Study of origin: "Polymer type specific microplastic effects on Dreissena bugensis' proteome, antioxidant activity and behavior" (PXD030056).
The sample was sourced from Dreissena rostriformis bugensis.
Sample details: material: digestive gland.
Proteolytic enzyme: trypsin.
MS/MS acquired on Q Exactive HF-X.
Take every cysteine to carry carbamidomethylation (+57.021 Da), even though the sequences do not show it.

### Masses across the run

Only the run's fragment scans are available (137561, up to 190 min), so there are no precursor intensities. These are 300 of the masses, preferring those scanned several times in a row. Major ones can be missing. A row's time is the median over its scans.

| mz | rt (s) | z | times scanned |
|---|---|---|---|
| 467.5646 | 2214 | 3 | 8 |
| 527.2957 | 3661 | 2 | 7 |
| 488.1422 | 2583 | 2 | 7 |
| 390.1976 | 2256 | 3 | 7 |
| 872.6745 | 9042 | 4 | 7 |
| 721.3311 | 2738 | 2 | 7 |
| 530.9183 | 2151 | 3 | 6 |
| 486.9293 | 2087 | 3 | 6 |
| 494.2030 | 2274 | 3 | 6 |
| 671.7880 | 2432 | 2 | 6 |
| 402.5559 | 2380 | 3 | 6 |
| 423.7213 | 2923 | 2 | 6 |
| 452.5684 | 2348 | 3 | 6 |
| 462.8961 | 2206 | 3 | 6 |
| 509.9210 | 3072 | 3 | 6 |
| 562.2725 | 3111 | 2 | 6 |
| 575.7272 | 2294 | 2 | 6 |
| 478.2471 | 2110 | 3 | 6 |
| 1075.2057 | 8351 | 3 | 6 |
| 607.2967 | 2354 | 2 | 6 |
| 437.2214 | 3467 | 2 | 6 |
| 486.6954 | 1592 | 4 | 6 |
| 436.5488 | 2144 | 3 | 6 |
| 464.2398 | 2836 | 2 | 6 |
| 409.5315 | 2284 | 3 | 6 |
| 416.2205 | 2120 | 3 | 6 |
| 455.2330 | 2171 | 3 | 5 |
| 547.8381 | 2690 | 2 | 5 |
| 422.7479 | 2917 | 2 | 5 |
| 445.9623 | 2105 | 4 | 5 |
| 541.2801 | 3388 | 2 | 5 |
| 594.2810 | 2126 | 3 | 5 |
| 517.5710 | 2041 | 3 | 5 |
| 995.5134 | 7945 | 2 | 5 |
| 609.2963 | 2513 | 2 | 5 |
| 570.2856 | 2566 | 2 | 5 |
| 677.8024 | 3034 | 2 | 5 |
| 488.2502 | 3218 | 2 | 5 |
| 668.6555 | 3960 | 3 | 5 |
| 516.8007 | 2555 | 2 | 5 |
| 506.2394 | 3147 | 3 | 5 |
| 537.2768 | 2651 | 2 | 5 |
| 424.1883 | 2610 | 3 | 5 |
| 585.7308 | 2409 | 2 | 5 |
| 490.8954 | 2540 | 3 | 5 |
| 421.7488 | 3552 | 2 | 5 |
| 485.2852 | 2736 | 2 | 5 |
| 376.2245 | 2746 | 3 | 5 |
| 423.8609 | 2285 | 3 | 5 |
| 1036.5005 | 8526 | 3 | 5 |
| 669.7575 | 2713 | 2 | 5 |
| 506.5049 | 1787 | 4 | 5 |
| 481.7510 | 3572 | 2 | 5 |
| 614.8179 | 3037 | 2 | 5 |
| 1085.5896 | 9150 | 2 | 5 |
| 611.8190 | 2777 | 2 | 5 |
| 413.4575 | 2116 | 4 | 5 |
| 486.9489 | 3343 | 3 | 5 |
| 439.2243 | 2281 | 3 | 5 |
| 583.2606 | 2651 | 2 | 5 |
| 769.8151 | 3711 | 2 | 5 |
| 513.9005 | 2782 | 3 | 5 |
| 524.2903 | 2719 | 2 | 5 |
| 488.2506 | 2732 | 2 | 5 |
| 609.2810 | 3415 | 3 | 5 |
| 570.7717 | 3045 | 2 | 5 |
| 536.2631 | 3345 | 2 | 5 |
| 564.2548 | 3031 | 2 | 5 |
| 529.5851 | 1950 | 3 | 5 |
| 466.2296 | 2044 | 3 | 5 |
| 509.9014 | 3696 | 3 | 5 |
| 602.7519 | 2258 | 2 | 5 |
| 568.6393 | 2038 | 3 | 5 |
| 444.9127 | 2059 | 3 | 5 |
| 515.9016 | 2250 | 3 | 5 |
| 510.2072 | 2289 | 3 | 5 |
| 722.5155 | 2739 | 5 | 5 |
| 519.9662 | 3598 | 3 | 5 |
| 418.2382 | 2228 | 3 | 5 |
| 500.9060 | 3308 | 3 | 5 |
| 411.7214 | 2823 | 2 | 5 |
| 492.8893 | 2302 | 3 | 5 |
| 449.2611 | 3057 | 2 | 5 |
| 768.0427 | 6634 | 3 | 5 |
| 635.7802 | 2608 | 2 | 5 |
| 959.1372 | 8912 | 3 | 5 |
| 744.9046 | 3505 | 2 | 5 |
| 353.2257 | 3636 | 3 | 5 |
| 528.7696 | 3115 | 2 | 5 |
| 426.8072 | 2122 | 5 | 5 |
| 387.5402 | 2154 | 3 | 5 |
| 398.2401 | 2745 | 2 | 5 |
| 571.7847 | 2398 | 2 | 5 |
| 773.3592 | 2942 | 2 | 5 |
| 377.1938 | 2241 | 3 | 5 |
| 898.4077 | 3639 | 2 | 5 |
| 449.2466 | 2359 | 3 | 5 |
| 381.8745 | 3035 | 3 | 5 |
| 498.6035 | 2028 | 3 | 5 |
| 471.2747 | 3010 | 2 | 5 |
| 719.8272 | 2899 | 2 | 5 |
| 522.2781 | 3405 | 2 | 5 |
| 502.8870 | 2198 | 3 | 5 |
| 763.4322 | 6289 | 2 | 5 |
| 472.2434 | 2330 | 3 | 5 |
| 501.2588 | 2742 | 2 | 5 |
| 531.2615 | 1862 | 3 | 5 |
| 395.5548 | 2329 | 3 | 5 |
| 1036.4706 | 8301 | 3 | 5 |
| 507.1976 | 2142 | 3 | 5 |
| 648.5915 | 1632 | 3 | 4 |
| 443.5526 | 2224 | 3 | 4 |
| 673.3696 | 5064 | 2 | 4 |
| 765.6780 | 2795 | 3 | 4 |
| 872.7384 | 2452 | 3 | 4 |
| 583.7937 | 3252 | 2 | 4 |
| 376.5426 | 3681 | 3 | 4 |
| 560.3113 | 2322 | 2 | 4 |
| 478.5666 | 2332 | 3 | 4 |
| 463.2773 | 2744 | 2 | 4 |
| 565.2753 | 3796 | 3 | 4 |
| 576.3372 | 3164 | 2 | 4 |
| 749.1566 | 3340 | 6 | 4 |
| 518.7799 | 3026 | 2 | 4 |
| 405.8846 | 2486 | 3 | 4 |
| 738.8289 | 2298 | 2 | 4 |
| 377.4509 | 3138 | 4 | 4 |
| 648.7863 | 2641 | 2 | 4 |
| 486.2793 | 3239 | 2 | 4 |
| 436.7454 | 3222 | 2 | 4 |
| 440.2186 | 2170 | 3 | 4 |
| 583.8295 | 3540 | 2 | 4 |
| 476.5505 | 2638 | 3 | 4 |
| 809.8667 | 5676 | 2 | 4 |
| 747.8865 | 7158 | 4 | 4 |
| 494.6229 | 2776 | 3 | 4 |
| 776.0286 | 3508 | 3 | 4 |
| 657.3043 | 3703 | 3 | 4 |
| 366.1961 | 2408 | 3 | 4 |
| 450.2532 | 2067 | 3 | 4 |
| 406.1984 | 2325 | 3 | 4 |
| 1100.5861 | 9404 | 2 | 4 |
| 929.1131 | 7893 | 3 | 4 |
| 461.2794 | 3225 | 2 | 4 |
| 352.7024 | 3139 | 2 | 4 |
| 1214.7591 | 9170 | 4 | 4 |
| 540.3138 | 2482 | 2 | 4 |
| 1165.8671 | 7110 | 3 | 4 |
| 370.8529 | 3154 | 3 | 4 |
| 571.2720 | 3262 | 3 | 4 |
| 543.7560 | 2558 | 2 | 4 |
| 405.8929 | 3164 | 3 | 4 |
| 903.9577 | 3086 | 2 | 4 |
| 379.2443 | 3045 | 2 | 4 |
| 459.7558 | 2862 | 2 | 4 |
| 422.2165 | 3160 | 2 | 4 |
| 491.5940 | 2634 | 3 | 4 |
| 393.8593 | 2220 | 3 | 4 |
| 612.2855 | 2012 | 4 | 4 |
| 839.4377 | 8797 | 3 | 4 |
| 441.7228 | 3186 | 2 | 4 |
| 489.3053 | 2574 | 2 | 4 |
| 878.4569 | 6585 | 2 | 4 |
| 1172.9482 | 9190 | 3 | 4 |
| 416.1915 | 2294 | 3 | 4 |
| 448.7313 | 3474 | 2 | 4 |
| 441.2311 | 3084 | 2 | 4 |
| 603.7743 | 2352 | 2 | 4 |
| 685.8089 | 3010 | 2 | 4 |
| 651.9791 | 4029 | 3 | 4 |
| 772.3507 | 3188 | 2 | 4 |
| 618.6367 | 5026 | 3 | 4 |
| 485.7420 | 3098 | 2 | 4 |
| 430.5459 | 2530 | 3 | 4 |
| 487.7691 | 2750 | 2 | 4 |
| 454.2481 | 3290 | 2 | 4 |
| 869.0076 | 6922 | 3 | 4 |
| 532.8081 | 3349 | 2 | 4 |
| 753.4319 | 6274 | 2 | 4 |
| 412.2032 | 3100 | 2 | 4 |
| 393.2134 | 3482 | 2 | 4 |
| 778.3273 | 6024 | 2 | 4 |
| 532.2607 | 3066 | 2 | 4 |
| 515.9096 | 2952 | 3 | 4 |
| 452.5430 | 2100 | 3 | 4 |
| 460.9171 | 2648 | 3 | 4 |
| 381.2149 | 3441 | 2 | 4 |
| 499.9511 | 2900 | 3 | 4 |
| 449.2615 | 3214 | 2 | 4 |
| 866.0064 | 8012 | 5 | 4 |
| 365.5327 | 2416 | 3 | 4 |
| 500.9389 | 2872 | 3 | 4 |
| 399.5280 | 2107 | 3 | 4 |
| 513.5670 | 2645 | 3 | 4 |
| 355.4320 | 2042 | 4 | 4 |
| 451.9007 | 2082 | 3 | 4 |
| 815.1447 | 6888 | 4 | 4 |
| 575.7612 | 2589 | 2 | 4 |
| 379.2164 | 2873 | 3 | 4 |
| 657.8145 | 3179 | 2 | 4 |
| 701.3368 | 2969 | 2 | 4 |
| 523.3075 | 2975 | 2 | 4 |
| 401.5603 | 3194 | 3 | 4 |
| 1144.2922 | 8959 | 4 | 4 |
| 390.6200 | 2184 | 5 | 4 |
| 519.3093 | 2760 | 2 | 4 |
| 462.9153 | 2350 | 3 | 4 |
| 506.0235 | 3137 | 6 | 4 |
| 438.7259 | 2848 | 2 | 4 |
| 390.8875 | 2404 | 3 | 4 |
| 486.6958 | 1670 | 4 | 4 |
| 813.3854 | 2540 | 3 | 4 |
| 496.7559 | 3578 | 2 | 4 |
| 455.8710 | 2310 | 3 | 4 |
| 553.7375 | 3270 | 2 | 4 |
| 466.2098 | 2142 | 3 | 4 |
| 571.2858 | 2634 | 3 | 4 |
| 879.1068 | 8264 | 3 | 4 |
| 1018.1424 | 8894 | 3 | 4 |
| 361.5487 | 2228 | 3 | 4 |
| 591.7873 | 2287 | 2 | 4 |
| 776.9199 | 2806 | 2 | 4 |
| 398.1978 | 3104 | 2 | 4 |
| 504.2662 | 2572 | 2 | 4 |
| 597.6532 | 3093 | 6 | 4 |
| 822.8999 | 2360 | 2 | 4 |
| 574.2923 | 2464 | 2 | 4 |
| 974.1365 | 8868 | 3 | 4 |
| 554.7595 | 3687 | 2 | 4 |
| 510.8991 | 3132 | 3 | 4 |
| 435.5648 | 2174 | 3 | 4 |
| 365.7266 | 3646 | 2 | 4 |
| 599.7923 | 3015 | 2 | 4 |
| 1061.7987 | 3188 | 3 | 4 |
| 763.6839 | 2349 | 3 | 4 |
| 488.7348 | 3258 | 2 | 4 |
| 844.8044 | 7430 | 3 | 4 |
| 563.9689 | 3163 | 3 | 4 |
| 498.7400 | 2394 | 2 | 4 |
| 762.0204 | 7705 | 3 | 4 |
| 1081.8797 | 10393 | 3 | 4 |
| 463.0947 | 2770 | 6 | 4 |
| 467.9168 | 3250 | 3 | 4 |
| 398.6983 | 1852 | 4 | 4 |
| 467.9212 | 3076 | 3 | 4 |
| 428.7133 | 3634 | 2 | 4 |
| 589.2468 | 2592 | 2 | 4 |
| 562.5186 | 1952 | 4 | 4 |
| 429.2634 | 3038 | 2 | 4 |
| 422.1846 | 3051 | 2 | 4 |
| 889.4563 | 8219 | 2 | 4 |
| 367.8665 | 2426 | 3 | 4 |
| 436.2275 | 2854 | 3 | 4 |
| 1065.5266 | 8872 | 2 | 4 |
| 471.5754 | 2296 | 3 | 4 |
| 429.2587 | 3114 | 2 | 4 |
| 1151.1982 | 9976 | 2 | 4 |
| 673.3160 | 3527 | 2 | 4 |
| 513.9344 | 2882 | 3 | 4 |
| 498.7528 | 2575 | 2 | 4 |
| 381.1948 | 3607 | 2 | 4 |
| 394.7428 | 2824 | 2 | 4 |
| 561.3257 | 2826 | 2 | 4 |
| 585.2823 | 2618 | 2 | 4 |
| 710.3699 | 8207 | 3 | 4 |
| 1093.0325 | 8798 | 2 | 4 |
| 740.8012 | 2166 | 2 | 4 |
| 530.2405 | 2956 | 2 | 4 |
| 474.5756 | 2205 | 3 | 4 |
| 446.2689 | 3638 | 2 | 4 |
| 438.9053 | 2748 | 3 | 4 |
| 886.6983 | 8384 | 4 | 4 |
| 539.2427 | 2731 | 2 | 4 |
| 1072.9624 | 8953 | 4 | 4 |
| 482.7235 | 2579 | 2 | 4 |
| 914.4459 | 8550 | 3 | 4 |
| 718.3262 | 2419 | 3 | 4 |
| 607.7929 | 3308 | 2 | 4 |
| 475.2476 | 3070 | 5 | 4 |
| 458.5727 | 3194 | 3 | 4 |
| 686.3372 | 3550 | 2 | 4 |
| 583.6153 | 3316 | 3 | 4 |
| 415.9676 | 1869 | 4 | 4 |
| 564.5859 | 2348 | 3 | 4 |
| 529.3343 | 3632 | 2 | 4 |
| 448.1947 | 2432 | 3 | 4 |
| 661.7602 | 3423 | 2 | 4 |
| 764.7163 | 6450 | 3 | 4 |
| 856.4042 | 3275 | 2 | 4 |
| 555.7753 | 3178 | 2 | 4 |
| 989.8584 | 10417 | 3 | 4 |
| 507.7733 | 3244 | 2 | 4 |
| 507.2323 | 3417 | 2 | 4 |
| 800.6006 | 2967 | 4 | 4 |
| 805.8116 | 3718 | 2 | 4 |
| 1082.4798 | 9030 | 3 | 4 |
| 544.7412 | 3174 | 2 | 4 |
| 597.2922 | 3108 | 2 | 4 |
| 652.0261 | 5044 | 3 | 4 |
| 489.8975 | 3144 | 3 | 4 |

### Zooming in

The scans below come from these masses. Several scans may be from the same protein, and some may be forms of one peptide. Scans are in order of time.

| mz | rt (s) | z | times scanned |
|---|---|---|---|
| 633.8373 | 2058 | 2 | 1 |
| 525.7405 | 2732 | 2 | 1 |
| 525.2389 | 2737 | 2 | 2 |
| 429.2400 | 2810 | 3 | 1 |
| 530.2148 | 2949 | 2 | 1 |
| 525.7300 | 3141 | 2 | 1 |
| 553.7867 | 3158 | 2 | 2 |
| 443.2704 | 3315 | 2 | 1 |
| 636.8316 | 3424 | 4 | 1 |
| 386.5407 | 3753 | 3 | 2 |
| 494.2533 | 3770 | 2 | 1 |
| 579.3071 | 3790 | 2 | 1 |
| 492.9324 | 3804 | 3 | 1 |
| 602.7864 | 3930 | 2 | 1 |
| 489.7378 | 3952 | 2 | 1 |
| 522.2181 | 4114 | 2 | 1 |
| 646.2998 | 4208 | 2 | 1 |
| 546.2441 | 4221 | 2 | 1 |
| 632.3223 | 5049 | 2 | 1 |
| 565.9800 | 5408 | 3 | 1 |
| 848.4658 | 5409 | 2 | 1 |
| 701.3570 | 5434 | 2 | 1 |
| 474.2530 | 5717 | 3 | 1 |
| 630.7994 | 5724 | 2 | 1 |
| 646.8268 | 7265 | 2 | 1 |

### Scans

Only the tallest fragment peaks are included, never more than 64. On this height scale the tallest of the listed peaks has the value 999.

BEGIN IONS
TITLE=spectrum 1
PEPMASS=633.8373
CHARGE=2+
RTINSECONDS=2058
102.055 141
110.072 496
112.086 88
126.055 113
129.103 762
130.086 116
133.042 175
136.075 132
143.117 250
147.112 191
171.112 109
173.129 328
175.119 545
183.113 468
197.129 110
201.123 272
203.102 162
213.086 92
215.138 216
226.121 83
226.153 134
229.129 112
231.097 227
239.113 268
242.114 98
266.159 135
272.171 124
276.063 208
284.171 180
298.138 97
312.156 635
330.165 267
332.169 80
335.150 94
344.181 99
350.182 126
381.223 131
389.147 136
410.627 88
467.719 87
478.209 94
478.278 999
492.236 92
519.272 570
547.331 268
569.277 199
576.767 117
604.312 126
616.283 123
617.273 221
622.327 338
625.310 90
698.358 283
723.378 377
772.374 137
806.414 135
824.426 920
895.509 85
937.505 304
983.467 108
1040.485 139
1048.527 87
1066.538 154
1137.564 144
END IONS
Labelled peaks: {"147.112": "y1 +K", "284.171": "y2 +H", "381.223": "y3 +P", "478.278": "y4 +P", "622.327": "y6 +GS", "723.378": "y7 +T", "824.426": "y8 +T", "937.505": "y9 +I", "1066.538": "y10 +E", "201.123": "b2 +VT", "330.165": "b3 +E", "129.103": "y1-H2O", "130.086": "y1-NH3", "266.159": "y2-H2O", "604.312": "y6-H2O", "806.414": "y8-H2O", "1048.527": "y10-H2O", "183.113": "b2-H2O", "312.156": "b3-H2O", "173.129": "a2", "197.129": "internal IT-H2O", "203.102": "internal TT", "213.086": "internal TE-H2O", "215.138": "internal IT", "231.097": "internal TE", "242.114": "internal GSP", "332.169": "internal PPH", "344.181": "internal TEI", "102.055": "imm E", "110.072": "imm H"}
Ranked matches:
#1 VTEITTGSPPHK	0.99
Source protein: EF-hand domain-containing protein (DPMN_034142, A0A9D4M6Z6, Dreissena polymorpha)

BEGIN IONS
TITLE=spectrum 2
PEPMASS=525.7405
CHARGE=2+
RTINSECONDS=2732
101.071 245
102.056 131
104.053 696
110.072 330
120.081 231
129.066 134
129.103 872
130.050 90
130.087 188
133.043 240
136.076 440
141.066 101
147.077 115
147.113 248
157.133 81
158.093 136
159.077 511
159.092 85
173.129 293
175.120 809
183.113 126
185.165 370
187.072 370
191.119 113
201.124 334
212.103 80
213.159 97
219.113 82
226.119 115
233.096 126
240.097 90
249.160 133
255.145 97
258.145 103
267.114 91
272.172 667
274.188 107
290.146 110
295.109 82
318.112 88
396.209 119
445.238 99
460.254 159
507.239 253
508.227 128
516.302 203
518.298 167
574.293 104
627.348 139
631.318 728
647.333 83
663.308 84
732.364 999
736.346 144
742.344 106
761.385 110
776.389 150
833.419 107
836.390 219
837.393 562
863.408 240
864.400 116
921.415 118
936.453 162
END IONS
Labelled peaks: {"175.120": "y1 +R", "290.146": "y2 +D", "460.254": "y4 +GI", "574.293": "y5 +N", "631.318": "y6 +G", "732.364": "y7 +T", "863.408": "y8 +M", "187.072": "b2 +DA", "318.112": "b3 +M", "158.093": "y1-NH3", "159.077": "a2", "104.053": "imm M"}
Ranked matches:
#1 DAMTGNGIDR as its M+1 isotope	0.99
Source protein: carnitine O-palmitoyltransferase (DPMN_049566, A0A9D4CFY1, Dreissena polymorpha)

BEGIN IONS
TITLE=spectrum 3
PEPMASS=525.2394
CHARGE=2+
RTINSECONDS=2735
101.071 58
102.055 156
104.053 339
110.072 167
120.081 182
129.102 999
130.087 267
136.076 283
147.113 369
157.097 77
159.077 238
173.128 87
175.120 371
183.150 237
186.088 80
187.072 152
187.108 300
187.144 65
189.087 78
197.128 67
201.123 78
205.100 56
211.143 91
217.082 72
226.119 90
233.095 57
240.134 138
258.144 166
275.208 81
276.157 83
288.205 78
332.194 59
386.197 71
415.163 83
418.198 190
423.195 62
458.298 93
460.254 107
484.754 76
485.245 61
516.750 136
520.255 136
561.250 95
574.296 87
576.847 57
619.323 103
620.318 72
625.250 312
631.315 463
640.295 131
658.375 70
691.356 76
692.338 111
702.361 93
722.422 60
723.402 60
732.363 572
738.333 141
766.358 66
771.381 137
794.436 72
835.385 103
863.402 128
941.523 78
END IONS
Labelled peaks: {"175.120": "y1 +R", "460.254": "y4 +GID", "574.296": "y5 +N", "631.315": "y6 +G", "732.363": "y7 +T", "863.402": "y8 +M", "187.072": "b2 +DA", "386.197": "y3-NH3", "423.195": "y8-H2O++", "159.077": "a2", "104.053": "imm M"}
Ranked matches:
#1 DAMTGNGIDR	0.99
Source protein: carnitine O-palmitoyltransferase (DPMN_049566, A0A9D4CFY1, Dreissena polymorpha)

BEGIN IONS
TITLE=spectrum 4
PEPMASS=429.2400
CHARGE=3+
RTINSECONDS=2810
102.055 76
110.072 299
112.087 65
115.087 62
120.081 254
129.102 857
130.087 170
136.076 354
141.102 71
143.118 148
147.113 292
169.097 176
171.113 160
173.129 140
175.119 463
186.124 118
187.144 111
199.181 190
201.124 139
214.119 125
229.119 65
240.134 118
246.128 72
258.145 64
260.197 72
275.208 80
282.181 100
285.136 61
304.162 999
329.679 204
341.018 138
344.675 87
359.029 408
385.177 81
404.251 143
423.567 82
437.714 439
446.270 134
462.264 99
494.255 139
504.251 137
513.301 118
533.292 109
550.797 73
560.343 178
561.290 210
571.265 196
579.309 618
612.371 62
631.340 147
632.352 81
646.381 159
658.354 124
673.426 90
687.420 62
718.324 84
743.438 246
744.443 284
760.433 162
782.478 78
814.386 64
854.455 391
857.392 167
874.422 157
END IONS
Labelled peaks: {"175.119": "y1 +R", "304.162": "y2 +E", "874.422": "y7", "437.714": "y7++", "494.255": "y8++ +I", "550.797": "y9++ +L", "579.309": "y10++ +G", "186.124": "b2 +KG", "857.392": "y7-NH3", "169.097": "b2-NH3", "282.181": "b3-NH3", "141.102": "b3-H2O++", "423.567": "prec-NH3+++", "571.265": "internal PAMRD", "102.055": "imm E", "112.087": "imm R-NH3"}
Ranked matches:
#1 KGLIPAMRDER	0.98
Source protein: EF-hand domain-containing protein (DPMN_034142, A0A9D4M6Z6, Dreissena polymorpha)
Probable co-eluting peptide: GKDIVVLGVEKK (3+, m/z 428.93): y1 147.113, y2 275.208, y3 404.251, b5 513.301, y5 560.343, b6 612.371, y6 673.426, b8 782.478

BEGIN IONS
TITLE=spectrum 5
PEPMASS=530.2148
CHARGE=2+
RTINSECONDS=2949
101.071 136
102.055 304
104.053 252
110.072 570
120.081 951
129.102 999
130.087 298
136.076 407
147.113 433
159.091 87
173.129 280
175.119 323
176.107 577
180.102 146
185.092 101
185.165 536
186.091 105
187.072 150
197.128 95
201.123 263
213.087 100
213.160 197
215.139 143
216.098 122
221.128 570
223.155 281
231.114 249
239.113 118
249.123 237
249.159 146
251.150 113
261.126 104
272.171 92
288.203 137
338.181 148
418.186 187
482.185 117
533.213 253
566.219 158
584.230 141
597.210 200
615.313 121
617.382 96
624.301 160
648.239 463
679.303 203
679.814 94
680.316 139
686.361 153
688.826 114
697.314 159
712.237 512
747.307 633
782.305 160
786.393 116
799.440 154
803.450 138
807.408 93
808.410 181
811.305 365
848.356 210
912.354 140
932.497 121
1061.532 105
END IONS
Labelled peaks: {"175.119": "y1 +R", "482.185": "y3 +M[Oxidation]C", "597.210": "y4 +D", "712.237": "y5 +D", "811.305": "y6 +V", "912.354": "y7 +T", "249.123": "b2 +FT", "418.186": "y3-CH4SO", "533.213": "y4-CH4SO", "648.239": "y5-CH4SO", "747.307": "y6-CH4SO", "848.356": "y7-CH4SO", "231.114": "b2-H2O", "221.128": "a2", "104.053": "imm M", "120.081": "imm F"}
Ranked matches:
#1 FTVDDM[Oxidation]CR	0.99
Source protein: EF-hand domain-containing protein (DPMN_034142, A0A9D4M6Z6, Dreissena polymorpha)

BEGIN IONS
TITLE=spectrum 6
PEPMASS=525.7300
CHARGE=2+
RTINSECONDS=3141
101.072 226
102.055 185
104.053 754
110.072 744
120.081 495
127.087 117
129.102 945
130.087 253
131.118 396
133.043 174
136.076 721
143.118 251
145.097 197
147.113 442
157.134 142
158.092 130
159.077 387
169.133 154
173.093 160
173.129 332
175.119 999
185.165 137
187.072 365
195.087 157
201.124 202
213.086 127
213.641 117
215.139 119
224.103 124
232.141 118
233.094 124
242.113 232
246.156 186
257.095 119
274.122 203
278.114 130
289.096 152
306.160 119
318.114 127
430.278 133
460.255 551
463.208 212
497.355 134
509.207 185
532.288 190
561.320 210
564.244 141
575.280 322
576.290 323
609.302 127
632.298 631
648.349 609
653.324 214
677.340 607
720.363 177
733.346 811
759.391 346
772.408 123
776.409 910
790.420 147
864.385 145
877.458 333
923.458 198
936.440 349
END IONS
Relative to scan 3, this peptide measures about 0.98 Da heavier. Recurring here: that scan's b2, y1 and y4. Shifted by that mass: scan 3's y5 to 575.280, y6 to 632.298, y7 to 733.346, y8 to 864.385.
Labelled peaks: {"175.119": "y1 +R", "460.255": "y4 +GID", "575.280": "y5 +N[Deamidated]", "632.298": "y6 +G", "733.346": "y7 +T", "864.385": "y8 +M", "187.072": "b2 +DA", "318.114": "b3 +M", "158.092": "y1-NH3", "159.077": "a2", "104.053": "imm M"}
Ranked matches:
#1 DAMTGN[Deamidated]GIDR	0.99
Source protein: carnitine O-palmitoyltransferase (DPMN_049566, A0A9D4CFY1, Dreissena polymorpha)

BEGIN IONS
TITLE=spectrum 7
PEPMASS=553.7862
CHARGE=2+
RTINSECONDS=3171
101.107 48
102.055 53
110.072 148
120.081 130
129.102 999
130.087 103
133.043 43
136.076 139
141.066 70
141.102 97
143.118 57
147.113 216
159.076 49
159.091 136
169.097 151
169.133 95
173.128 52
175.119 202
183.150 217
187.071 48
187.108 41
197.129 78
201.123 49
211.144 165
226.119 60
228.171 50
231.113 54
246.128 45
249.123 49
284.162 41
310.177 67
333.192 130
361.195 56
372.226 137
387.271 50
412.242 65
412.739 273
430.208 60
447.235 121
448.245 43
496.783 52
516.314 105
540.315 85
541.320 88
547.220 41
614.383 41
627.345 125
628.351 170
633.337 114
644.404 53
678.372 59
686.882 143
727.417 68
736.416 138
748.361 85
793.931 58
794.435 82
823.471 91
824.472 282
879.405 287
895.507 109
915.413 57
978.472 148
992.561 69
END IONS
Labelled peaks: {"147.113": "y1 +K", "333.192": "y2 +W", "447.235": "y3 +N", "633.337": "y5 +SV", "748.361": "y6 +D", "879.405": "y7 +M", "978.472": "y8 +V", "228.171": "b2 +KV", "129.102": "y1-H2O", "130.087": "y1-NH3", "430.208": "y3-NH3", "211.144": "b2-NH3", "101.107": "a1", "159.091": "imm W"}
Ranked matches:
#1 KVMDSVNWK	0.99
Source protein: EF-hand domain-containing protein (DPMN_034142, A0A9D4M6Z6, Dreissena polymorpha)

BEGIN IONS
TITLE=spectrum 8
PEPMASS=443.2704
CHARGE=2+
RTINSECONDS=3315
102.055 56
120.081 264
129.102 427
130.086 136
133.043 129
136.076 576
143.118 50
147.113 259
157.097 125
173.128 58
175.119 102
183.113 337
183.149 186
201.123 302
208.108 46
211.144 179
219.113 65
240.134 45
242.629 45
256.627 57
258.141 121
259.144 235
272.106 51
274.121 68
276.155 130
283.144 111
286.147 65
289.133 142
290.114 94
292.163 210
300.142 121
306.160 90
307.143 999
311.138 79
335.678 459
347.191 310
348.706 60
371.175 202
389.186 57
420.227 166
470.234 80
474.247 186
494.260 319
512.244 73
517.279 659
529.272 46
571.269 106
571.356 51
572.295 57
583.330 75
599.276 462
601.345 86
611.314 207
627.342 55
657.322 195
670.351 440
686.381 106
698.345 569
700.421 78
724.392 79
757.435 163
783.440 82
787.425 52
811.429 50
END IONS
Labelled peaks: {"175.119": "y1 +R", "306.160": "y2 +M", "474.247": "y4 +PA", "700.421": "y6 +LI", "757.435": "y7 +G", "289.133": "y2-NH3"}
Ranked matches:
#1 KGLIPAMR	0.90
Source protein: EF-hand domain-containing protein (DPMN_034142, A0A9D4M6Z6, Dreissena polymorpha)
Probable co-eluting peptide: SPEREVIPICK (3+, m/z 443.24): y1 147.113, y2 307.143, y3 420.227, b4 470.234, y4 517.279, b5 599.276, b6 698.345, b7 811.429

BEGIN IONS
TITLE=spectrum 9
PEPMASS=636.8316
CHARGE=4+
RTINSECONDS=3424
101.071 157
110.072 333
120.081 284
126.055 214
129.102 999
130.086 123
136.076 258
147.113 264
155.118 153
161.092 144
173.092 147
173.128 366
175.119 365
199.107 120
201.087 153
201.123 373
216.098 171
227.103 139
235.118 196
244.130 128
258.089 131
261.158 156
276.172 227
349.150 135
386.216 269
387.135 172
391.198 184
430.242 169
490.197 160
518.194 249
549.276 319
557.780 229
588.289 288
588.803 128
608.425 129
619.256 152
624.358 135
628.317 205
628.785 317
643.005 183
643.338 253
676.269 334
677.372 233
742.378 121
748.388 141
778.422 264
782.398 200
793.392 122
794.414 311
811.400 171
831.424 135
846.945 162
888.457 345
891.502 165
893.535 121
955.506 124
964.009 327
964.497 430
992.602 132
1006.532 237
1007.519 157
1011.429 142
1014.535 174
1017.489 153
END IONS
Labelled peaks: {"175.119": "y1 +R", "386.216": "y3 +PN", "549.276": "y4 +Y", "677.372": "y5 +K", "778.422": "y6 +T", "891.502": "y7 +L", "846.945": "y14++", "964.009": "y16++ +PH", "643.005": "y16+++", "1014.535": "y17++ +T", "748.388": "y19+++ +SQ", "201.123": "b2 +LS", "955.506": "y16-NH3++", "173.128": "a2", "101.071": "imm Q", "110.072": "imm H", "136.076": "imm Y", "643.338": "y16+++ iso1"}
Ranked matches:
#1 LSTSQTPHSQTDKLELTKYPNR	0.99
Source protein: carnitine O-palmitoyltransferase (DPMN_049566, A0A9D4CFY1, Dreissena polymorpha)

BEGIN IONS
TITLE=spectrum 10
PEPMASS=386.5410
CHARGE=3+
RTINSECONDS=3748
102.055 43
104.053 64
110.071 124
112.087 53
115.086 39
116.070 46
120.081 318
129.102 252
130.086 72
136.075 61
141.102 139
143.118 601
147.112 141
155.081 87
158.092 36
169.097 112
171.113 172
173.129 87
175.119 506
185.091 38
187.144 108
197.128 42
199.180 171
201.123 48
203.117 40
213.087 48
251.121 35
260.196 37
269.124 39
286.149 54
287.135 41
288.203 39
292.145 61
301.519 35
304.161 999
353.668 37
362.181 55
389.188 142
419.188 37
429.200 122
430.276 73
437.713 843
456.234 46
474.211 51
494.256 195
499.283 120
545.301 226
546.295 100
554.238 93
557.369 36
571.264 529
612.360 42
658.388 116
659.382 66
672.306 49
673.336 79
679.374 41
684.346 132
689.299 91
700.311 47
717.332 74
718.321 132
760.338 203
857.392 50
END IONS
Compared with scan 4, the neutral mass is about 128.10 Da lighter. Recurring here: that scan's y1, y2, y7++ and y8++.
Labelled peaks: {"175.119": "y1 +R", "304.161": "y2 +E", "419.188": "y3 +D", "353.668": "y5++ +MR", "389.188": "y6++ +A", "437.713": "y7++ +P", "292.145": "y7+++", "494.256": "y8++ +I", "171.113": "b2 +GL", "158.092": "y1-NH3", "286.149": "y2-H2O", "287.135": "y2-NH3", "689.299": "y5-NH3", "760.338": "y6-NH3", "857.392": "y7-NH3", "429.200": "y7-NH3++", "143.118": "a2", "141.102": "internal PA-CO", "169.097": "internal PA", "474.211": "internal AMRD", "571.264": "internal PAMRD", "700.311": "internal PAMRDE", "102.055": "imm E", "104.053": "imm M", "112.087": "imm R-NH3"}
Ranked matches:
#1 GLIPAMRDER	0.99
Source protein: EF-hand domain-containing protein (DPMN_034142, A0A9D4M6Z6, Dreissena polymorpha)

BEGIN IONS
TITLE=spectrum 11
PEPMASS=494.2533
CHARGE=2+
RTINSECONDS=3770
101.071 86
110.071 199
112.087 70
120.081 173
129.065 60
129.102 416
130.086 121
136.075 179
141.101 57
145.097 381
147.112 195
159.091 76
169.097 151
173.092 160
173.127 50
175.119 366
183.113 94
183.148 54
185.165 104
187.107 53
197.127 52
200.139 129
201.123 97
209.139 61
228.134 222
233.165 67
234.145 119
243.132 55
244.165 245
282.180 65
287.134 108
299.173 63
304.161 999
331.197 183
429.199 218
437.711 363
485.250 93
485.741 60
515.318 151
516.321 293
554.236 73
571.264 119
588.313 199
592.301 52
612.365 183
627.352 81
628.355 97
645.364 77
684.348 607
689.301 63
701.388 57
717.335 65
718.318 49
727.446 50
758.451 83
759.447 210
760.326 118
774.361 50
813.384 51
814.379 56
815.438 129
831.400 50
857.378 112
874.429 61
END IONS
Relative to scan 10, this peptide measures about 170.11 Da lighter. The peaks in common include that scan's y1, y2 and y7++.
Labelled peaks: {"175.119": "y1 +R", "304.161": "y2 +E", "874.429": "y7", "437.711": "y7++", "282.180": "b3 +IPA", "684.348": "b6 +MRD", "813.384": "b7 +E", "287.134": "y2-NH3", "689.301": "y5-NH3", "857.378": "y7-NH3", "429.199": "y7-NH3++", "183.148": "a2", "485.250": "prec-H2O++", "485.741": "prec-NH3++", "571.264": "internal PAMRD", "112.087": "imm R-NH3"}
Ranked matches:
#1 IPAMRDER	0.90
Source protein: EF-hand domain-containing protein (DPMN_034142, A0A9D4M6Z6, Dreissena polymorpha)

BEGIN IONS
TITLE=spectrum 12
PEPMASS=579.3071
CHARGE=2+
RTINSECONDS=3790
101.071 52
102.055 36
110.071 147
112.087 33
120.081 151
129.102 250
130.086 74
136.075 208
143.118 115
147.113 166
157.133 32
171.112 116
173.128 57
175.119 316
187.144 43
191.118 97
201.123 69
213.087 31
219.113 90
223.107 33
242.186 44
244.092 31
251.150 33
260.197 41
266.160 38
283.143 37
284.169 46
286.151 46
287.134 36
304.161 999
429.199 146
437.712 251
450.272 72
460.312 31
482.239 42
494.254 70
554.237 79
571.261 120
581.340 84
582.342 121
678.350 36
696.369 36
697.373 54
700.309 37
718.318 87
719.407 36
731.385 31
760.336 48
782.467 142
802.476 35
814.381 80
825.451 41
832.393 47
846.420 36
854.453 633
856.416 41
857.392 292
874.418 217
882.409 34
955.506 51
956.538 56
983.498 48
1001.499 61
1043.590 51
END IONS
The same neutral mass as scan 10, in a different charge state. Recurring here: scan 10's b2, y1, y2, y7++ and y8++.
Labelled peaks: {"175.119": "y1 +R", "304.161": "y2 +E", "874.418": "y7", "437.712": "y7++", "494.254": "y8++ +I", "171.112": "b2 +GL", "854.453": "b8", "983.498": "b9 +E", "286.151": "y2-H2O", "287.134": "y2-NH3", "760.336": "y6-NH3", "857.392": "y7-NH3", "429.199": "y7-NH3++", "143.118": "a2", "955.506": "a9", "571.261": "internal PAMRD", "700.309": "internal PAMRDE", "102.055": "imm E", "112.087": "imm R-NH3"}
Ranked matches:
#1 GLIPAMRDER	0.90
Source protein: EF-hand domain-containing protein (DPMN_034142, A0A9D4M6Z6, Dreissena polymorpha)

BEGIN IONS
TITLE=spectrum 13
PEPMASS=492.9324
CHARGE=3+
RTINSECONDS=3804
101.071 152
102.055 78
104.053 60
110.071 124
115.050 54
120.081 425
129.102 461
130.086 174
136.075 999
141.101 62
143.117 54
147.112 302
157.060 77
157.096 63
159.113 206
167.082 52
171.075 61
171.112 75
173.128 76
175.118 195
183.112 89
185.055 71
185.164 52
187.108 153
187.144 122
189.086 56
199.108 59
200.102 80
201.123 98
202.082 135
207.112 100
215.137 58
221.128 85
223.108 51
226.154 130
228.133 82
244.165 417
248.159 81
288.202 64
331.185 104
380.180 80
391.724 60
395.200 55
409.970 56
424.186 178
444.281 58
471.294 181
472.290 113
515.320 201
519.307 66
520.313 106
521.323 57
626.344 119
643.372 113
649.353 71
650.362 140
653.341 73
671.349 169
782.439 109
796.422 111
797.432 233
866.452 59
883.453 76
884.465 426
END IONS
Labelled peaks: {"147.112": "y1 +K", "244.165": "y2 +P", "444.281": "y4 +SL", "515.320": "y5 +A", "643.372": "y6 +Q", "226.154": "b2 +KP", "671.349": "b6", "129.102": "y1-H2O", "130.086": "y1-NH3", "626.344": "y6-NH3", "653.341": "b6-H2O", "101.071": "imm Q", "104.053": "imm M", "136.075": "imm Y"}
Ranked matches:
#1 KPMLNSYQASLPK	0.95
Source protein: carnitine O-palmitoyltransferase (DPMN_049566, A0A9D4CFY1, Dreissena polymorpha)

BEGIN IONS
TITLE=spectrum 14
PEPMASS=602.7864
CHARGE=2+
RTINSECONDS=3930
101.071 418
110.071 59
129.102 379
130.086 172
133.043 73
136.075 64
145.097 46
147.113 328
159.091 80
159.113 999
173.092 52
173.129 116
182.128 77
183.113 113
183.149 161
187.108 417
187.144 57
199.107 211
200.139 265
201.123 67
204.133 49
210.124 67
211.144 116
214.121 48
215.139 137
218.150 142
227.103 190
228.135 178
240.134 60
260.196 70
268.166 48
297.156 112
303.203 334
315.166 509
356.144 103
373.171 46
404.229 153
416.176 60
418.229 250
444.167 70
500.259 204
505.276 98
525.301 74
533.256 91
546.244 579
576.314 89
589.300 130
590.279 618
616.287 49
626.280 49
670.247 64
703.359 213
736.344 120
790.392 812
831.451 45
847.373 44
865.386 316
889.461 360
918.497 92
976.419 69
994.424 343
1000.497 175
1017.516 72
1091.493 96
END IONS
Labelled peaks: {"147.113": "y1 +K", "218.150": "y2 +A", "404.229": "y3 +W", "505.276": "y4 +T", "576.314": "y5 +A", "736.344": "y6 +C", "865.386": "y7 +E", "994.424": "y8 +E", "546.244": "y9++ +P", "211.144": "b2 +LP", "129.102": "y1-H2O", "130.086": "y1-NH3", "200.139": "y2-H2O", "201.123": "y2-NH3", "847.373": "y7-H2O", "976.419": "y8-H2O", "183.149": "a2", "356.144": "internal PEE", "133.043": "imm C(cam)", "159.091": "imm W"}
Ranked matches:
#1 LPEECATWAK	0.99
Source protein: EF-hand domain-containing protein (DPMN_034142, A0A9D4M6Z6, Dreissena polymorpha)

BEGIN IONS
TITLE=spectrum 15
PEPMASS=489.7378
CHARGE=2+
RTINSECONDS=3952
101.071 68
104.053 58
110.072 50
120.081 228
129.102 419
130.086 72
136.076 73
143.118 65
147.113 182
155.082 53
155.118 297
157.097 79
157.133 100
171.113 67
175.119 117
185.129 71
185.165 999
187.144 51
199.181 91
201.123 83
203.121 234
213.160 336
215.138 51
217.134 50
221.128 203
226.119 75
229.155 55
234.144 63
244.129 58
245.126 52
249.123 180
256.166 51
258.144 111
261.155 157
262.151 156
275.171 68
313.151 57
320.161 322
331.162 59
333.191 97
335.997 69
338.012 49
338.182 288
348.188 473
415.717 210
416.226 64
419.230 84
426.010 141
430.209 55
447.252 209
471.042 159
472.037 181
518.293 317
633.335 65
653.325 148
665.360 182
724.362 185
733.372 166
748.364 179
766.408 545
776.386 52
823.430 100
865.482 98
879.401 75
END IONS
Against scan 7, this peptide measures about 128.10 Da lighter. Recurring here: scan 7's y1, y2, y5, y6 and y7.
Labelled peaks: {"147.113": "y1 +K", "333.191": "y2 +W", "633.335": "y5 +SVN", "748.364": "y6 +D", "879.401": "y7 +M", "129.102": "y1-H2O", "130.086": "y1-NH3", "430.209": "y3-NH3", "203.121": "a2", "104.053": "imm M"}
Ranked matches:
#1 VMDSVNWK	0.90
Source protein: EF-hand domain-containing protein (DPMN_034142, A0A9D4M6Z6, Dreissena polymorpha)

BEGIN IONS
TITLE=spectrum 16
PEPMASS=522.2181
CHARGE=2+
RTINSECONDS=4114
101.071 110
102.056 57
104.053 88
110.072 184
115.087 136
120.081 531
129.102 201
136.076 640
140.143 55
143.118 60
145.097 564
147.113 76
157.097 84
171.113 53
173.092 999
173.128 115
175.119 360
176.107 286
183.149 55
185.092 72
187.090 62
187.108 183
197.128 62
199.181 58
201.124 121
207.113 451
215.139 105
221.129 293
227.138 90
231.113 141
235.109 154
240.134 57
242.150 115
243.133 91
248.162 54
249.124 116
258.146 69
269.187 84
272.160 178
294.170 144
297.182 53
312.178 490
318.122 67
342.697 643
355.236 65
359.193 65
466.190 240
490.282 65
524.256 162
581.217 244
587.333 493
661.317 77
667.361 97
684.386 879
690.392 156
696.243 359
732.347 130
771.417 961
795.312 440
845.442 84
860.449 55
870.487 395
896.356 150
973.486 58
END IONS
Against scan 5, this peptide measures about 15.99 Da lighter. Shared peaks include that scan's b2 and y1. Shifted by that mass: scan 5's y3 to 466.190, y4 to 581.217, y5 to 696.243, y6 to 795.312, y7 to 896.356.
Labelled peaks: {"175.119": "y1 +R", "466.190": "y3 +MC", "581.217": "y4 +D", "696.243": "y5 +D", "795.312": "y6 +V", "896.356": "y7 +T", "249.124": "b2 +FT", "318.122": "y2-NH3", "231.113": "b2-H2O", "221.129": "a2", "104.053": "imm M", "120.081": "imm F"}
Ranked matches:
#1 FTVDDMCR	0.99
Source protein: EF-hand domain-containing protein (DPMN_034142, A0A9D4M6Z6, Dreissena polymorpha)

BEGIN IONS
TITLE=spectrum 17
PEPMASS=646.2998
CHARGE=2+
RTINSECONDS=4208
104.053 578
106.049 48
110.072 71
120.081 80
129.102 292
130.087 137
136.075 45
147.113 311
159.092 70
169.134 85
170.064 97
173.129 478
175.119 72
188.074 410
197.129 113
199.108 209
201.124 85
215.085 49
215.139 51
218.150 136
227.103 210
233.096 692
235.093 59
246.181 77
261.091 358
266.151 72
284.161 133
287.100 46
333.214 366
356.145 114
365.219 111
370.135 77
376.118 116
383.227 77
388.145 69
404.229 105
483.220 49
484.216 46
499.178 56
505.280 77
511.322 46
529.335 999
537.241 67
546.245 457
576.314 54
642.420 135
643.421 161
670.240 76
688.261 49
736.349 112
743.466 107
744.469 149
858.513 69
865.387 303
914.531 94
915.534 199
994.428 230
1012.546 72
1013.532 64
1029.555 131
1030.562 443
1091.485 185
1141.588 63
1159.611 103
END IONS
Compared with scan 14, the neutral mass is about 87.03 Da heavier. Recurring here: that scan's y2, y3, y4, y5, y6, y7, y8 and y9++.
Labelled peaks: {"147.113": "y1 +K", "218.150": "y2 +A", "404.229": "y3 +W", "505.280": "y4 +T", "576.314": "y5 +A", "736.349": "y6 +C", "865.387": "y7 +E", "994.428": "y8 +E", "1091.485": "y9 +P", "546.245": "y9++", "201.124": "b2 +SL", "129.102": "y1-H2O", "130.087": "y1-NH3", "537.241": "y9-H2O++", "173.129": "a2", "356.145": "internal PEE", "688.261": "internal PEECAT", "159.092": "imm W"}
Ranked matches:
#1 SLPEECATWAK	0.99
Source protein: EF-hand domain-containing protein (DPMN_034142, A0A9D4M6Z6, Dreissena polymorpha)

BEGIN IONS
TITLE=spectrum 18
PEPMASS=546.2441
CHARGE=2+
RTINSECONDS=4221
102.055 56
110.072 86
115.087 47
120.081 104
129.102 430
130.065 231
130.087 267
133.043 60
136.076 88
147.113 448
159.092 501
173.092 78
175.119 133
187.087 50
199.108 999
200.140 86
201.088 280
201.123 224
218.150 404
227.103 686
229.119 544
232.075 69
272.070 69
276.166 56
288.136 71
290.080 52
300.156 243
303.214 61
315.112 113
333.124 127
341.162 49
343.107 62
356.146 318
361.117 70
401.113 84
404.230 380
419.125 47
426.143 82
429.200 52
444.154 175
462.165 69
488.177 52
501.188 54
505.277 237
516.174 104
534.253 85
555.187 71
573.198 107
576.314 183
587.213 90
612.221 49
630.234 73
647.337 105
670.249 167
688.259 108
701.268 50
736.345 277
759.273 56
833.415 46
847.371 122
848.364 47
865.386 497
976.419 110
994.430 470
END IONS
Compared with scan 14, the neutral mass is about 113.08 Da lighter. The peaks in common include that scan's y1, y2, y3, y4, y5, y6, y7 and y8.
Labelled peaks: {"147.113": "y1 +K", "218.150": "y2 +A", "404.230": "y3 +W", "505.277": "y4 +T", "576.314": "y5 +A", "736.345": "y6 +C", "865.386": "y7 +E", "994.430": "y8 +E", "227.103": "b2 +PE", "356.146": "b3 +E", "516.174": "b4 +C", "587.213": "b5 +A", "688.259": "b6 +T", "129.102": "y1-H2O", "130.087": "y1-NH3", "200.140": "y2-H2O", "201.123": "y2-NH3", "847.371": "y7-H2O", "848.364": "y7-NH3", "976.419": "y8-H2O", "670.249": "b6-H2O", "199.108": "a2", "488.177": "a4", "173.092": "internal AT", "232.075": "internal CA", "272.070": "internal EC-H2O", "288.136": "internal TW", "290.080": "internal EC", "315.112": "internal CAT-H2O", "333.124": "internal CAT", "343.107": "internal ECA-H2O", "361.117": "internal ECA", "401.113": "internal EEC-H2O", "419.125": "internal EEC", "462.165": "internal ECAT", "102.055": "imm E", "133.043": "imm C(cam)", "159.092": "imm W"}
Ranked matches:
#1 PEECATWAK	0.99
Source protein: EF-hand domain-containing protein (DPMN_034142, A0A9D4M6Z6, Dreissena polymorpha)

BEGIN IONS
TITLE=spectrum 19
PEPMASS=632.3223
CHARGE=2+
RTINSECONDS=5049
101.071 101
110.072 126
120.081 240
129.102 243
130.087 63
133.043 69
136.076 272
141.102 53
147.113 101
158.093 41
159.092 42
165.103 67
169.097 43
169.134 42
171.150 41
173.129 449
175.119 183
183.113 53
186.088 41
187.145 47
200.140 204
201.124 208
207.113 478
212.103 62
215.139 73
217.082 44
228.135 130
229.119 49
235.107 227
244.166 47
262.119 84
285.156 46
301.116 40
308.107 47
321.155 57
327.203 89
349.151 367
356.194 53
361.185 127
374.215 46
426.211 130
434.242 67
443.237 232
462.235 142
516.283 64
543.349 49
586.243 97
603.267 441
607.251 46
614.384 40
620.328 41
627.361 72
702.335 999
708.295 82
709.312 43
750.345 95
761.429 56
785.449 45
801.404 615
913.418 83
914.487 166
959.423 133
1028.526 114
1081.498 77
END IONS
Labelled peaks: {"175.119": "y1 +R", "443.237": "y4 +PNG", "603.267": "y5 +C", "702.335": "y6 +V", "801.404": "y7 +V", "914.487": "y8 +L", "1028.526": "y9 +N", "235.107": "b2 +SF", "349.151": "b3 +N", "462.235": "b4 +L", "158.093": "y1-NH3", "426.211": "y4-NH3", "586.243": "y5-NH3", "207.113": "a2", "321.155": "a3", "434.242": "a4", "200.140": "internal NL-CO", "212.103": "internal PN", "228.135": "internal NL", "262.119": "internal FN", "327.203": "internal NLV", "120.081": "imm F", "133.043": "imm C(cam)"}
Ranked matches:
#1 SFNLVVCPNGR as its M+1 isotope	0.99
Source protein: carnitine O-palmitoyltransferase (DPMN_049566, A0A9D4CFY1, Dreissena polymorpha)

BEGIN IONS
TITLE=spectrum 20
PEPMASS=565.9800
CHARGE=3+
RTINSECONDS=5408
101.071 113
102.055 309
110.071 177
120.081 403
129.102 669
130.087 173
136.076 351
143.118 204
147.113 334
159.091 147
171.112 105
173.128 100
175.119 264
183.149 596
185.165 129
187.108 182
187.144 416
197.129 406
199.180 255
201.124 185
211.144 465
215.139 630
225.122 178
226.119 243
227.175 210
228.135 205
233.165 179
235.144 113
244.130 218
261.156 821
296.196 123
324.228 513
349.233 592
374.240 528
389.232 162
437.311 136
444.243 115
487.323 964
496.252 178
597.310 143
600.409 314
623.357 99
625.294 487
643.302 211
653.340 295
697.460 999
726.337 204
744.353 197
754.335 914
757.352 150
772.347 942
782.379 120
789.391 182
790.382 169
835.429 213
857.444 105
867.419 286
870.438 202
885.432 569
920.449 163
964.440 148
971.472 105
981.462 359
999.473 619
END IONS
Labelled peaks: {"147.113": "y1 +K", "261.156": "y2 +N", "374.240": "y3 +L", "487.323": "y4 +L", "600.409": "y5 +I", "697.460": "y6 +P", "349.233": "y6++", "643.302": "b5", "772.347": "b6 +E", "885.432": "b7 +L", "999.473": "b8 +N", "129.102": "y1-H2O", "130.087": "y1-NH3", "244.130": "y2-NH3", "225.122": "b2-H2O", "496.252": "b4-H2O", "625.294": "b5-H2O", "754.335": "b6-H2O", "867.419": "b7-H2O", "981.462": "b8-H2O", "653.340": "b11-NH3++", "102.055": "a1", "215.139": "a2", "744.353": "a6", "971.472": "a8", "183.149": "internal PI-CO", "199.180": "internal IL-CO", "211.144": "internal PI", "227.175": "internal IL", "228.135": "internal LN", "324.228": "internal PIL", "437.311": "internal PILL"}
Ranked matches:
#1 ELDREELNPILLNK	0.99
Source protein: carnitine O-palmitoyltransferase (DPMN_049566, A0A9D4CFY1, Dreissena polymorpha)

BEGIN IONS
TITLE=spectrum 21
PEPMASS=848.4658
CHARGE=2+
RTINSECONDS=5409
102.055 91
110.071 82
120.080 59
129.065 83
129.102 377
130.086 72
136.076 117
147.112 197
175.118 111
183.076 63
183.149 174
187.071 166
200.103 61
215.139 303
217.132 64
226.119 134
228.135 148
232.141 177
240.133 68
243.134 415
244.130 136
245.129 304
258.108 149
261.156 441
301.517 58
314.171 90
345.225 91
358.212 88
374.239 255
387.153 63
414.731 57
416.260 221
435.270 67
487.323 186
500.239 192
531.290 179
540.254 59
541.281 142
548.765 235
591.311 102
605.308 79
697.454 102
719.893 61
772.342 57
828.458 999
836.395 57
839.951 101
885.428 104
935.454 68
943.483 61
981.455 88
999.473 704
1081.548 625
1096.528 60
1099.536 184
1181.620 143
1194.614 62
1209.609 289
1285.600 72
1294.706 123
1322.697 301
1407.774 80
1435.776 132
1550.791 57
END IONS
The same neutral mass as scan 20, in a different charge state and at about the same time. Recurring here: that scan's b6, b7, b8, y1, y2, y3, y4 and y6.
Labelled peaks: {"147.112": "y1 +K", "261.156": "y2 +N", "374.239": "y3 +L", "487.323": "y4 +L", "697.454": "y6 +PI", "243.134": "b2 +EL", "772.342": "b6", "885.428": "b7 +L", "999.473": "b8 +N", "500.239": "b8++", "1096.528": "b9 +P", "548.765": "b9++", "1209.609": "b10 +I", "605.308": "b10++", "1322.697": "b11 +L", "1435.776": "b12 +L", "129.102": "y1-H2O", "130.086": "y1-NH3", "244.130": "y2-NH3", "981.455": "b8-H2O", "540.254": "b9-NH3++", "102.055": "a1", "215.139": "a2", "1181.620": "a10", "1294.706": "a11", "1407.774": "a12", "839.951": "prec-NH3++", "228.135": "internal LN"}
Ranked matches:
#1 ELDREELNPILLNK	0.99
Source protein: carnitine O-palmitoyltransferase (DPMN_049566, A0A9D4CFY1, Dreissena polymorpha)

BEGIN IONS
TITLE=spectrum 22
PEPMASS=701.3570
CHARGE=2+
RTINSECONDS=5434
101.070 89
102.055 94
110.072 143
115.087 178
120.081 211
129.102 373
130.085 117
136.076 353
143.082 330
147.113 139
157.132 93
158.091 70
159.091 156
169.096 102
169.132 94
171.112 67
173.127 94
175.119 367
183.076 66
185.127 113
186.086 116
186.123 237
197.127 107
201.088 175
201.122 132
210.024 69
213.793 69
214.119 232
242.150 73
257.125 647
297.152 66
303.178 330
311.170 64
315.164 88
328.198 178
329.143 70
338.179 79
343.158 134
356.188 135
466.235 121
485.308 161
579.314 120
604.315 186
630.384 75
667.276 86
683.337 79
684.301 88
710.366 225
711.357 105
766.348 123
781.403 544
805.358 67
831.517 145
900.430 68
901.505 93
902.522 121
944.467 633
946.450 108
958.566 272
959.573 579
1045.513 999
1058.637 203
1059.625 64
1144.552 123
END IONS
Labelled peaks: {"175.119": "y1 +R", "338.179": "y2 +Y", "710.366": "y5 +MLQ", "781.403": "y6 +A", "944.467": "y7 +Y", "1045.513": "y8 +T", "143.082": "b2 +AA", "257.125": "b3 +N", "158.091": "y1-NH3", "805.358": "b8-NH3", "115.087": "a2", "173.127": "internal VT-CO", "186.086": "internal AN", "186.123": "internal NV-CO", "201.122": "internal VT", "214.119": "internal NV", "242.150": "internal LQ", "315.164": "internal NVT", "101.070": "imm Q", "136.076": "imm Y"}
Ranked matches:
#1 AANVTYAMLQYR as its M+1 isotope	0.99
Source protein: carnitine O-palmitoyltransferase (DPMN_049566, A0A9D4CFY1, Dreissena polymorpha)

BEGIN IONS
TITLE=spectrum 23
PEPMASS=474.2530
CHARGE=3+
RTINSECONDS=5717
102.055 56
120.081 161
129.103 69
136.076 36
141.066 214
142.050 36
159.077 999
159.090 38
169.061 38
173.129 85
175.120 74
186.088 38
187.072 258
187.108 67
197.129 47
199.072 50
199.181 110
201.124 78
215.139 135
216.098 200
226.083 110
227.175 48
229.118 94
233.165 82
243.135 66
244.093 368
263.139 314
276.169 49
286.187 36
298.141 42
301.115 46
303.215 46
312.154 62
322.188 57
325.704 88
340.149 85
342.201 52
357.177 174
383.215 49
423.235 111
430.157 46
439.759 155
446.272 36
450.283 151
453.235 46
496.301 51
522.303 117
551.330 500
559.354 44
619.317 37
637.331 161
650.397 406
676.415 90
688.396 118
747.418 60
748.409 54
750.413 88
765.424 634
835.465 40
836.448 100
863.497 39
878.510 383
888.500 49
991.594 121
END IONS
Labelled peaks: {"303.215": "y2 +RK", "450.283": "y3 +F", "551.330": "y4 +T", "276.169": "y4++", "650.397": "y5 +V", "325.704": "y5++", "765.424": "y6 +D", "383.215": "y6++", "878.510": "y7 +L", "439.759": "y7++", "991.594": "y8 +L", "496.301": "y8++", "187.072": "b2 +DA", "301.115": "b3 +N", "430.157": "b4 +E", "129.103": "y1-H2O", "286.187": "y2-NH3", "747.418": "y6-H2O", "169.061": "b2-H2O", "159.077": "a2", "173.129": "internal VT-CO", "186.088": "internal AN", "199.181": "internal LL-CO", "201.124": "internal VT", "215.139": "internal EL-CO", "216.098": "internal NE-CO", "226.083": "internal NE-H2O", "227.175": "internal LL", "229.118": "internal LD", "243.135": "internal EL", "244.093": "internal NE", "342.201": "internal LLD", "357.177": "internal NEL", "102.055": "imm E", "120.081": "imm F"}
Ranked matches:
#1 DANELLDVTFRK	0.99
Source protein: EF-hand domain-containing protein (DPMN_034142, A0A9D4M6Z6, Dreissena polymorpha)

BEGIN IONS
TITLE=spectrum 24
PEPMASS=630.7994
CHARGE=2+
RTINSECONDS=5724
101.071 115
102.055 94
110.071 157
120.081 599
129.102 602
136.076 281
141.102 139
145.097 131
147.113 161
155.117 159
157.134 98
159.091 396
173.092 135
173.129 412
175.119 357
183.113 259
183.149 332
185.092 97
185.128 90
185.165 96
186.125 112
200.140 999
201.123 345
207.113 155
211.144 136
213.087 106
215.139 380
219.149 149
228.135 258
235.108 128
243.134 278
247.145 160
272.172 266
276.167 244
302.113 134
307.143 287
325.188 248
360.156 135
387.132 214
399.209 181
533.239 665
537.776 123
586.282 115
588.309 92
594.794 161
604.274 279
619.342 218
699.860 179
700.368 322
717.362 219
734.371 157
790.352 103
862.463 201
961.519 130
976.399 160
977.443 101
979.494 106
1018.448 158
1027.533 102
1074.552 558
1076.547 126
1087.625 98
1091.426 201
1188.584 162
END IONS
Labelled peaks: {"147.113": "y1 +K", "307.143": "y2 +C", "533.239": "y4 +PE", "604.274": "y5 +A", "717.362": "y6 +L", "243.134": "b2 +LE", "129.102": "y1-H2O", "215.139": "a2", "102.055": "imm E", "159.091": "imm W"}
Ranked matches:
#1 LEWDLAPECK	0.99
Source protein: carnitine O-palmitoyltransferase (DPMN_049566, A0A9D4CFY1, Dreissena polymorpha)
Probable co-eluting peptide: NLFDPINPDKDTIETR (3+, m/z 629.98): y1 175.119, b2 228.135, y2 276.167, y5 619.342, b6 700.368, y6 734.371, y7 862.463, y10 1188.584

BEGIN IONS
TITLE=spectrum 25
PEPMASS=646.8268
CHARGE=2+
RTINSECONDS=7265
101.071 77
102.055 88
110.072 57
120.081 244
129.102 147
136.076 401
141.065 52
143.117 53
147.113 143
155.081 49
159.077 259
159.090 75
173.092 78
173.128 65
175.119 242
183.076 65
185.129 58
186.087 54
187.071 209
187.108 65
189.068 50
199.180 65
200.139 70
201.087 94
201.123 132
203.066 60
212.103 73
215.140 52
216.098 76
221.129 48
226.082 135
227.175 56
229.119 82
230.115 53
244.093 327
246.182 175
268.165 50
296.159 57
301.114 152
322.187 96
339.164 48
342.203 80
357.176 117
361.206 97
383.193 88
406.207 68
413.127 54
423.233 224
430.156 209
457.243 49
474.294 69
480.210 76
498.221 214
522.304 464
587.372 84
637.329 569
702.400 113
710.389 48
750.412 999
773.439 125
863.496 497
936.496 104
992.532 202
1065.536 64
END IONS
Against scan 23, this peptide measures about 128.10 Da lighter. The peaks in common include that scan's b2, b3 and b4. Moved by the same mass: scan 23's y2 to 175.119 (y1 here), y3 to 322.187 (y2 here), y4 to 423.233 (y3 here), y5 to 522.304 (y4 here), y6 to 637.329 (y5 here).
Labelled peaks: {"175.119": "y1 +R", "322.187": "y2 +F", "423.233": "y3 +T", "522.304": "y4 +V", "637.329": "y5 +D", "750.412": "y6 +L", "863.496": "y7 +L", "992.532": "y8 +E", "187.071": "b2 +DA", "301.114": "b3 +N", "430.156": "b4 +E", "406.207": "y3-NH3", "413.127": "b4-NH3", "159.077": "a2", "173.128": "internal VT-CO", "186.087": "internal AN", "199.180": "internal LL-CO", "201.123": "internal VT", "216.098": "internal NE-CO", "226.082": "internal NE-H2O", "227.175": "internal LL", "229.119": "internal LD", "244.093": "internal NE", "339.164": "internal NEL-H2O", "342.203": "internal LLD", "357.176": "internal NEL", "102.055": "imm E", "120.081": "imm F"}
Ranked matches:
#1 DANELLDVTFR	0.99
Source protein: EF-hand domain-containing protein (DPMN_034142, A0A9D4M6Z6, Dreissena polymorpha)

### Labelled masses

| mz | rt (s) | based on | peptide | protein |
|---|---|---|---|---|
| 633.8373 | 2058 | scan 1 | VTEITTGSPPHK | EF-hand domain-containing protein (A0A9D4M6Z6) |
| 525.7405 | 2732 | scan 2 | DAMTGNGIDR as its M+1 isotope | carnitine O-palmitoyltransferase (A0A9D4CFY1) |
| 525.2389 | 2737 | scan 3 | DAMTGNGIDR | carnitine O-palmitoyltransferase (A0A9D4CFY1) |
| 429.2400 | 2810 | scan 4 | KGLIPAMRDER | EF-hand domain-containing protein (A0A9D4M6Z6) |
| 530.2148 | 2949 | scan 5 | FTVDDM[Oxidation]CR | EF-hand domain-containing protein (A0A9D4M6Z6) |
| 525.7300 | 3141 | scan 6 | DAMTGN[Deamidated]GIDR | carnitine O-palmitoyltransferase (A0A9D4CFY1) |
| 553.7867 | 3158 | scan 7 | KVMDSVNWK | EF-hand domain-containing protein (A0A9D4M6Z6) |
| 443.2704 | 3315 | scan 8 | KGLIPAMR | EF-hand domain-containing protein (A0A9D4M6Z6) |
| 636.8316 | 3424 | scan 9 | LSTSQTPHSQTDKLELTKYPNR | carnitine O-palmitoyltransferase (A0A9D4CFY1) |
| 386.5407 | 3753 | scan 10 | GLIPAMRDER | EF-hand domain-containing protein (A0A9D4M6Z6) |
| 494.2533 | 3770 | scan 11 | IPAMRDER | EF-hand domain-containing protein (A0A9D4M6Z6) |
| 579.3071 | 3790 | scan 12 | GLIPAMRDER | EF-hand domain-containing protein (A0A9D4M6Z6) |
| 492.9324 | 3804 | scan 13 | KPMLNSYQASLPK | carnitine O-palmitoyltransferase (A0A9D4CFY1) |
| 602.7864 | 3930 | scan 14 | LPEECATWAK | EF-hand domain-containing protein (A0A9D4M6Z6) |
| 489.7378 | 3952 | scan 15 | VMDSVNWK | EF-hand domain-containing protein (A0A9D4M6Z6) |
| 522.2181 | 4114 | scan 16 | FTVDDMCR | EF-hand domain-containing protein (A0A9D4M6Z6) |
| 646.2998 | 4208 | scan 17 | SLPEECATWAK | EF-hand domain-containing protein (A0A9D4M6Z6) |
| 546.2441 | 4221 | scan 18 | PEECATWAK | EF-hand domain-containing protein (A0A9D4M6Z6) |
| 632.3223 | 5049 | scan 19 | SFNLVVCPNGR as its M+1 isotope | carnitine O-palmitoyltransferase (A0A9D4CFY1) |
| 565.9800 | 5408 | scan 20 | ELDREELNPILLNK | carnitine O-palmitoyltransferase (A0A9D4CFY1) |
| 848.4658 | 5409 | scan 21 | ELDREELNPILLNK | carnitine O-palmitoyltransferase (A0A9D4CFY1) |
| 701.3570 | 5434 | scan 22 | AANVTYAMLQYR as its M+1 isotope | carnitine O-palmitoyltransferase (A0A9D4CFY1) |
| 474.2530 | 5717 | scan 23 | DANELLDVTFRK | EF-hand domain-containing protein (A0A9D4M6Z6) |
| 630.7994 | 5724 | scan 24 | LEWDLAPECK | carnitine O-palmitoyltransferase (A0A9D4CFY1) |
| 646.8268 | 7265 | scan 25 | DANELLDVTFR | EF-hand domain-containing protein (A0A9D4M6Z6) |

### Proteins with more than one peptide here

- Scans 1, 4, 5, 7, 8, 10, 11, 12, 14, 15, 16, 17, 18, 23 and 25: 13 peptides of EF-hand domain-containing protein (DPMN_034142, A0A9D4M6Z6, Dreissena polymorpha). These scans cover residues 150-157, 219-229, 233-241, 317-328 and 529-550 of its 558 residues.
- Scans 2, 3, 6, 9, 13, 19, 20, 21, 22 and 24: 7 peptides of carnitine O-palmitoyltransferase (DPMN_049566, A0A9D4CFY1, Dreissena polymorpha). These scans cover residues 10-22, 121-132, 134-147, 303-313, 364-373, 492-501 and 530-551 of its 614 residues.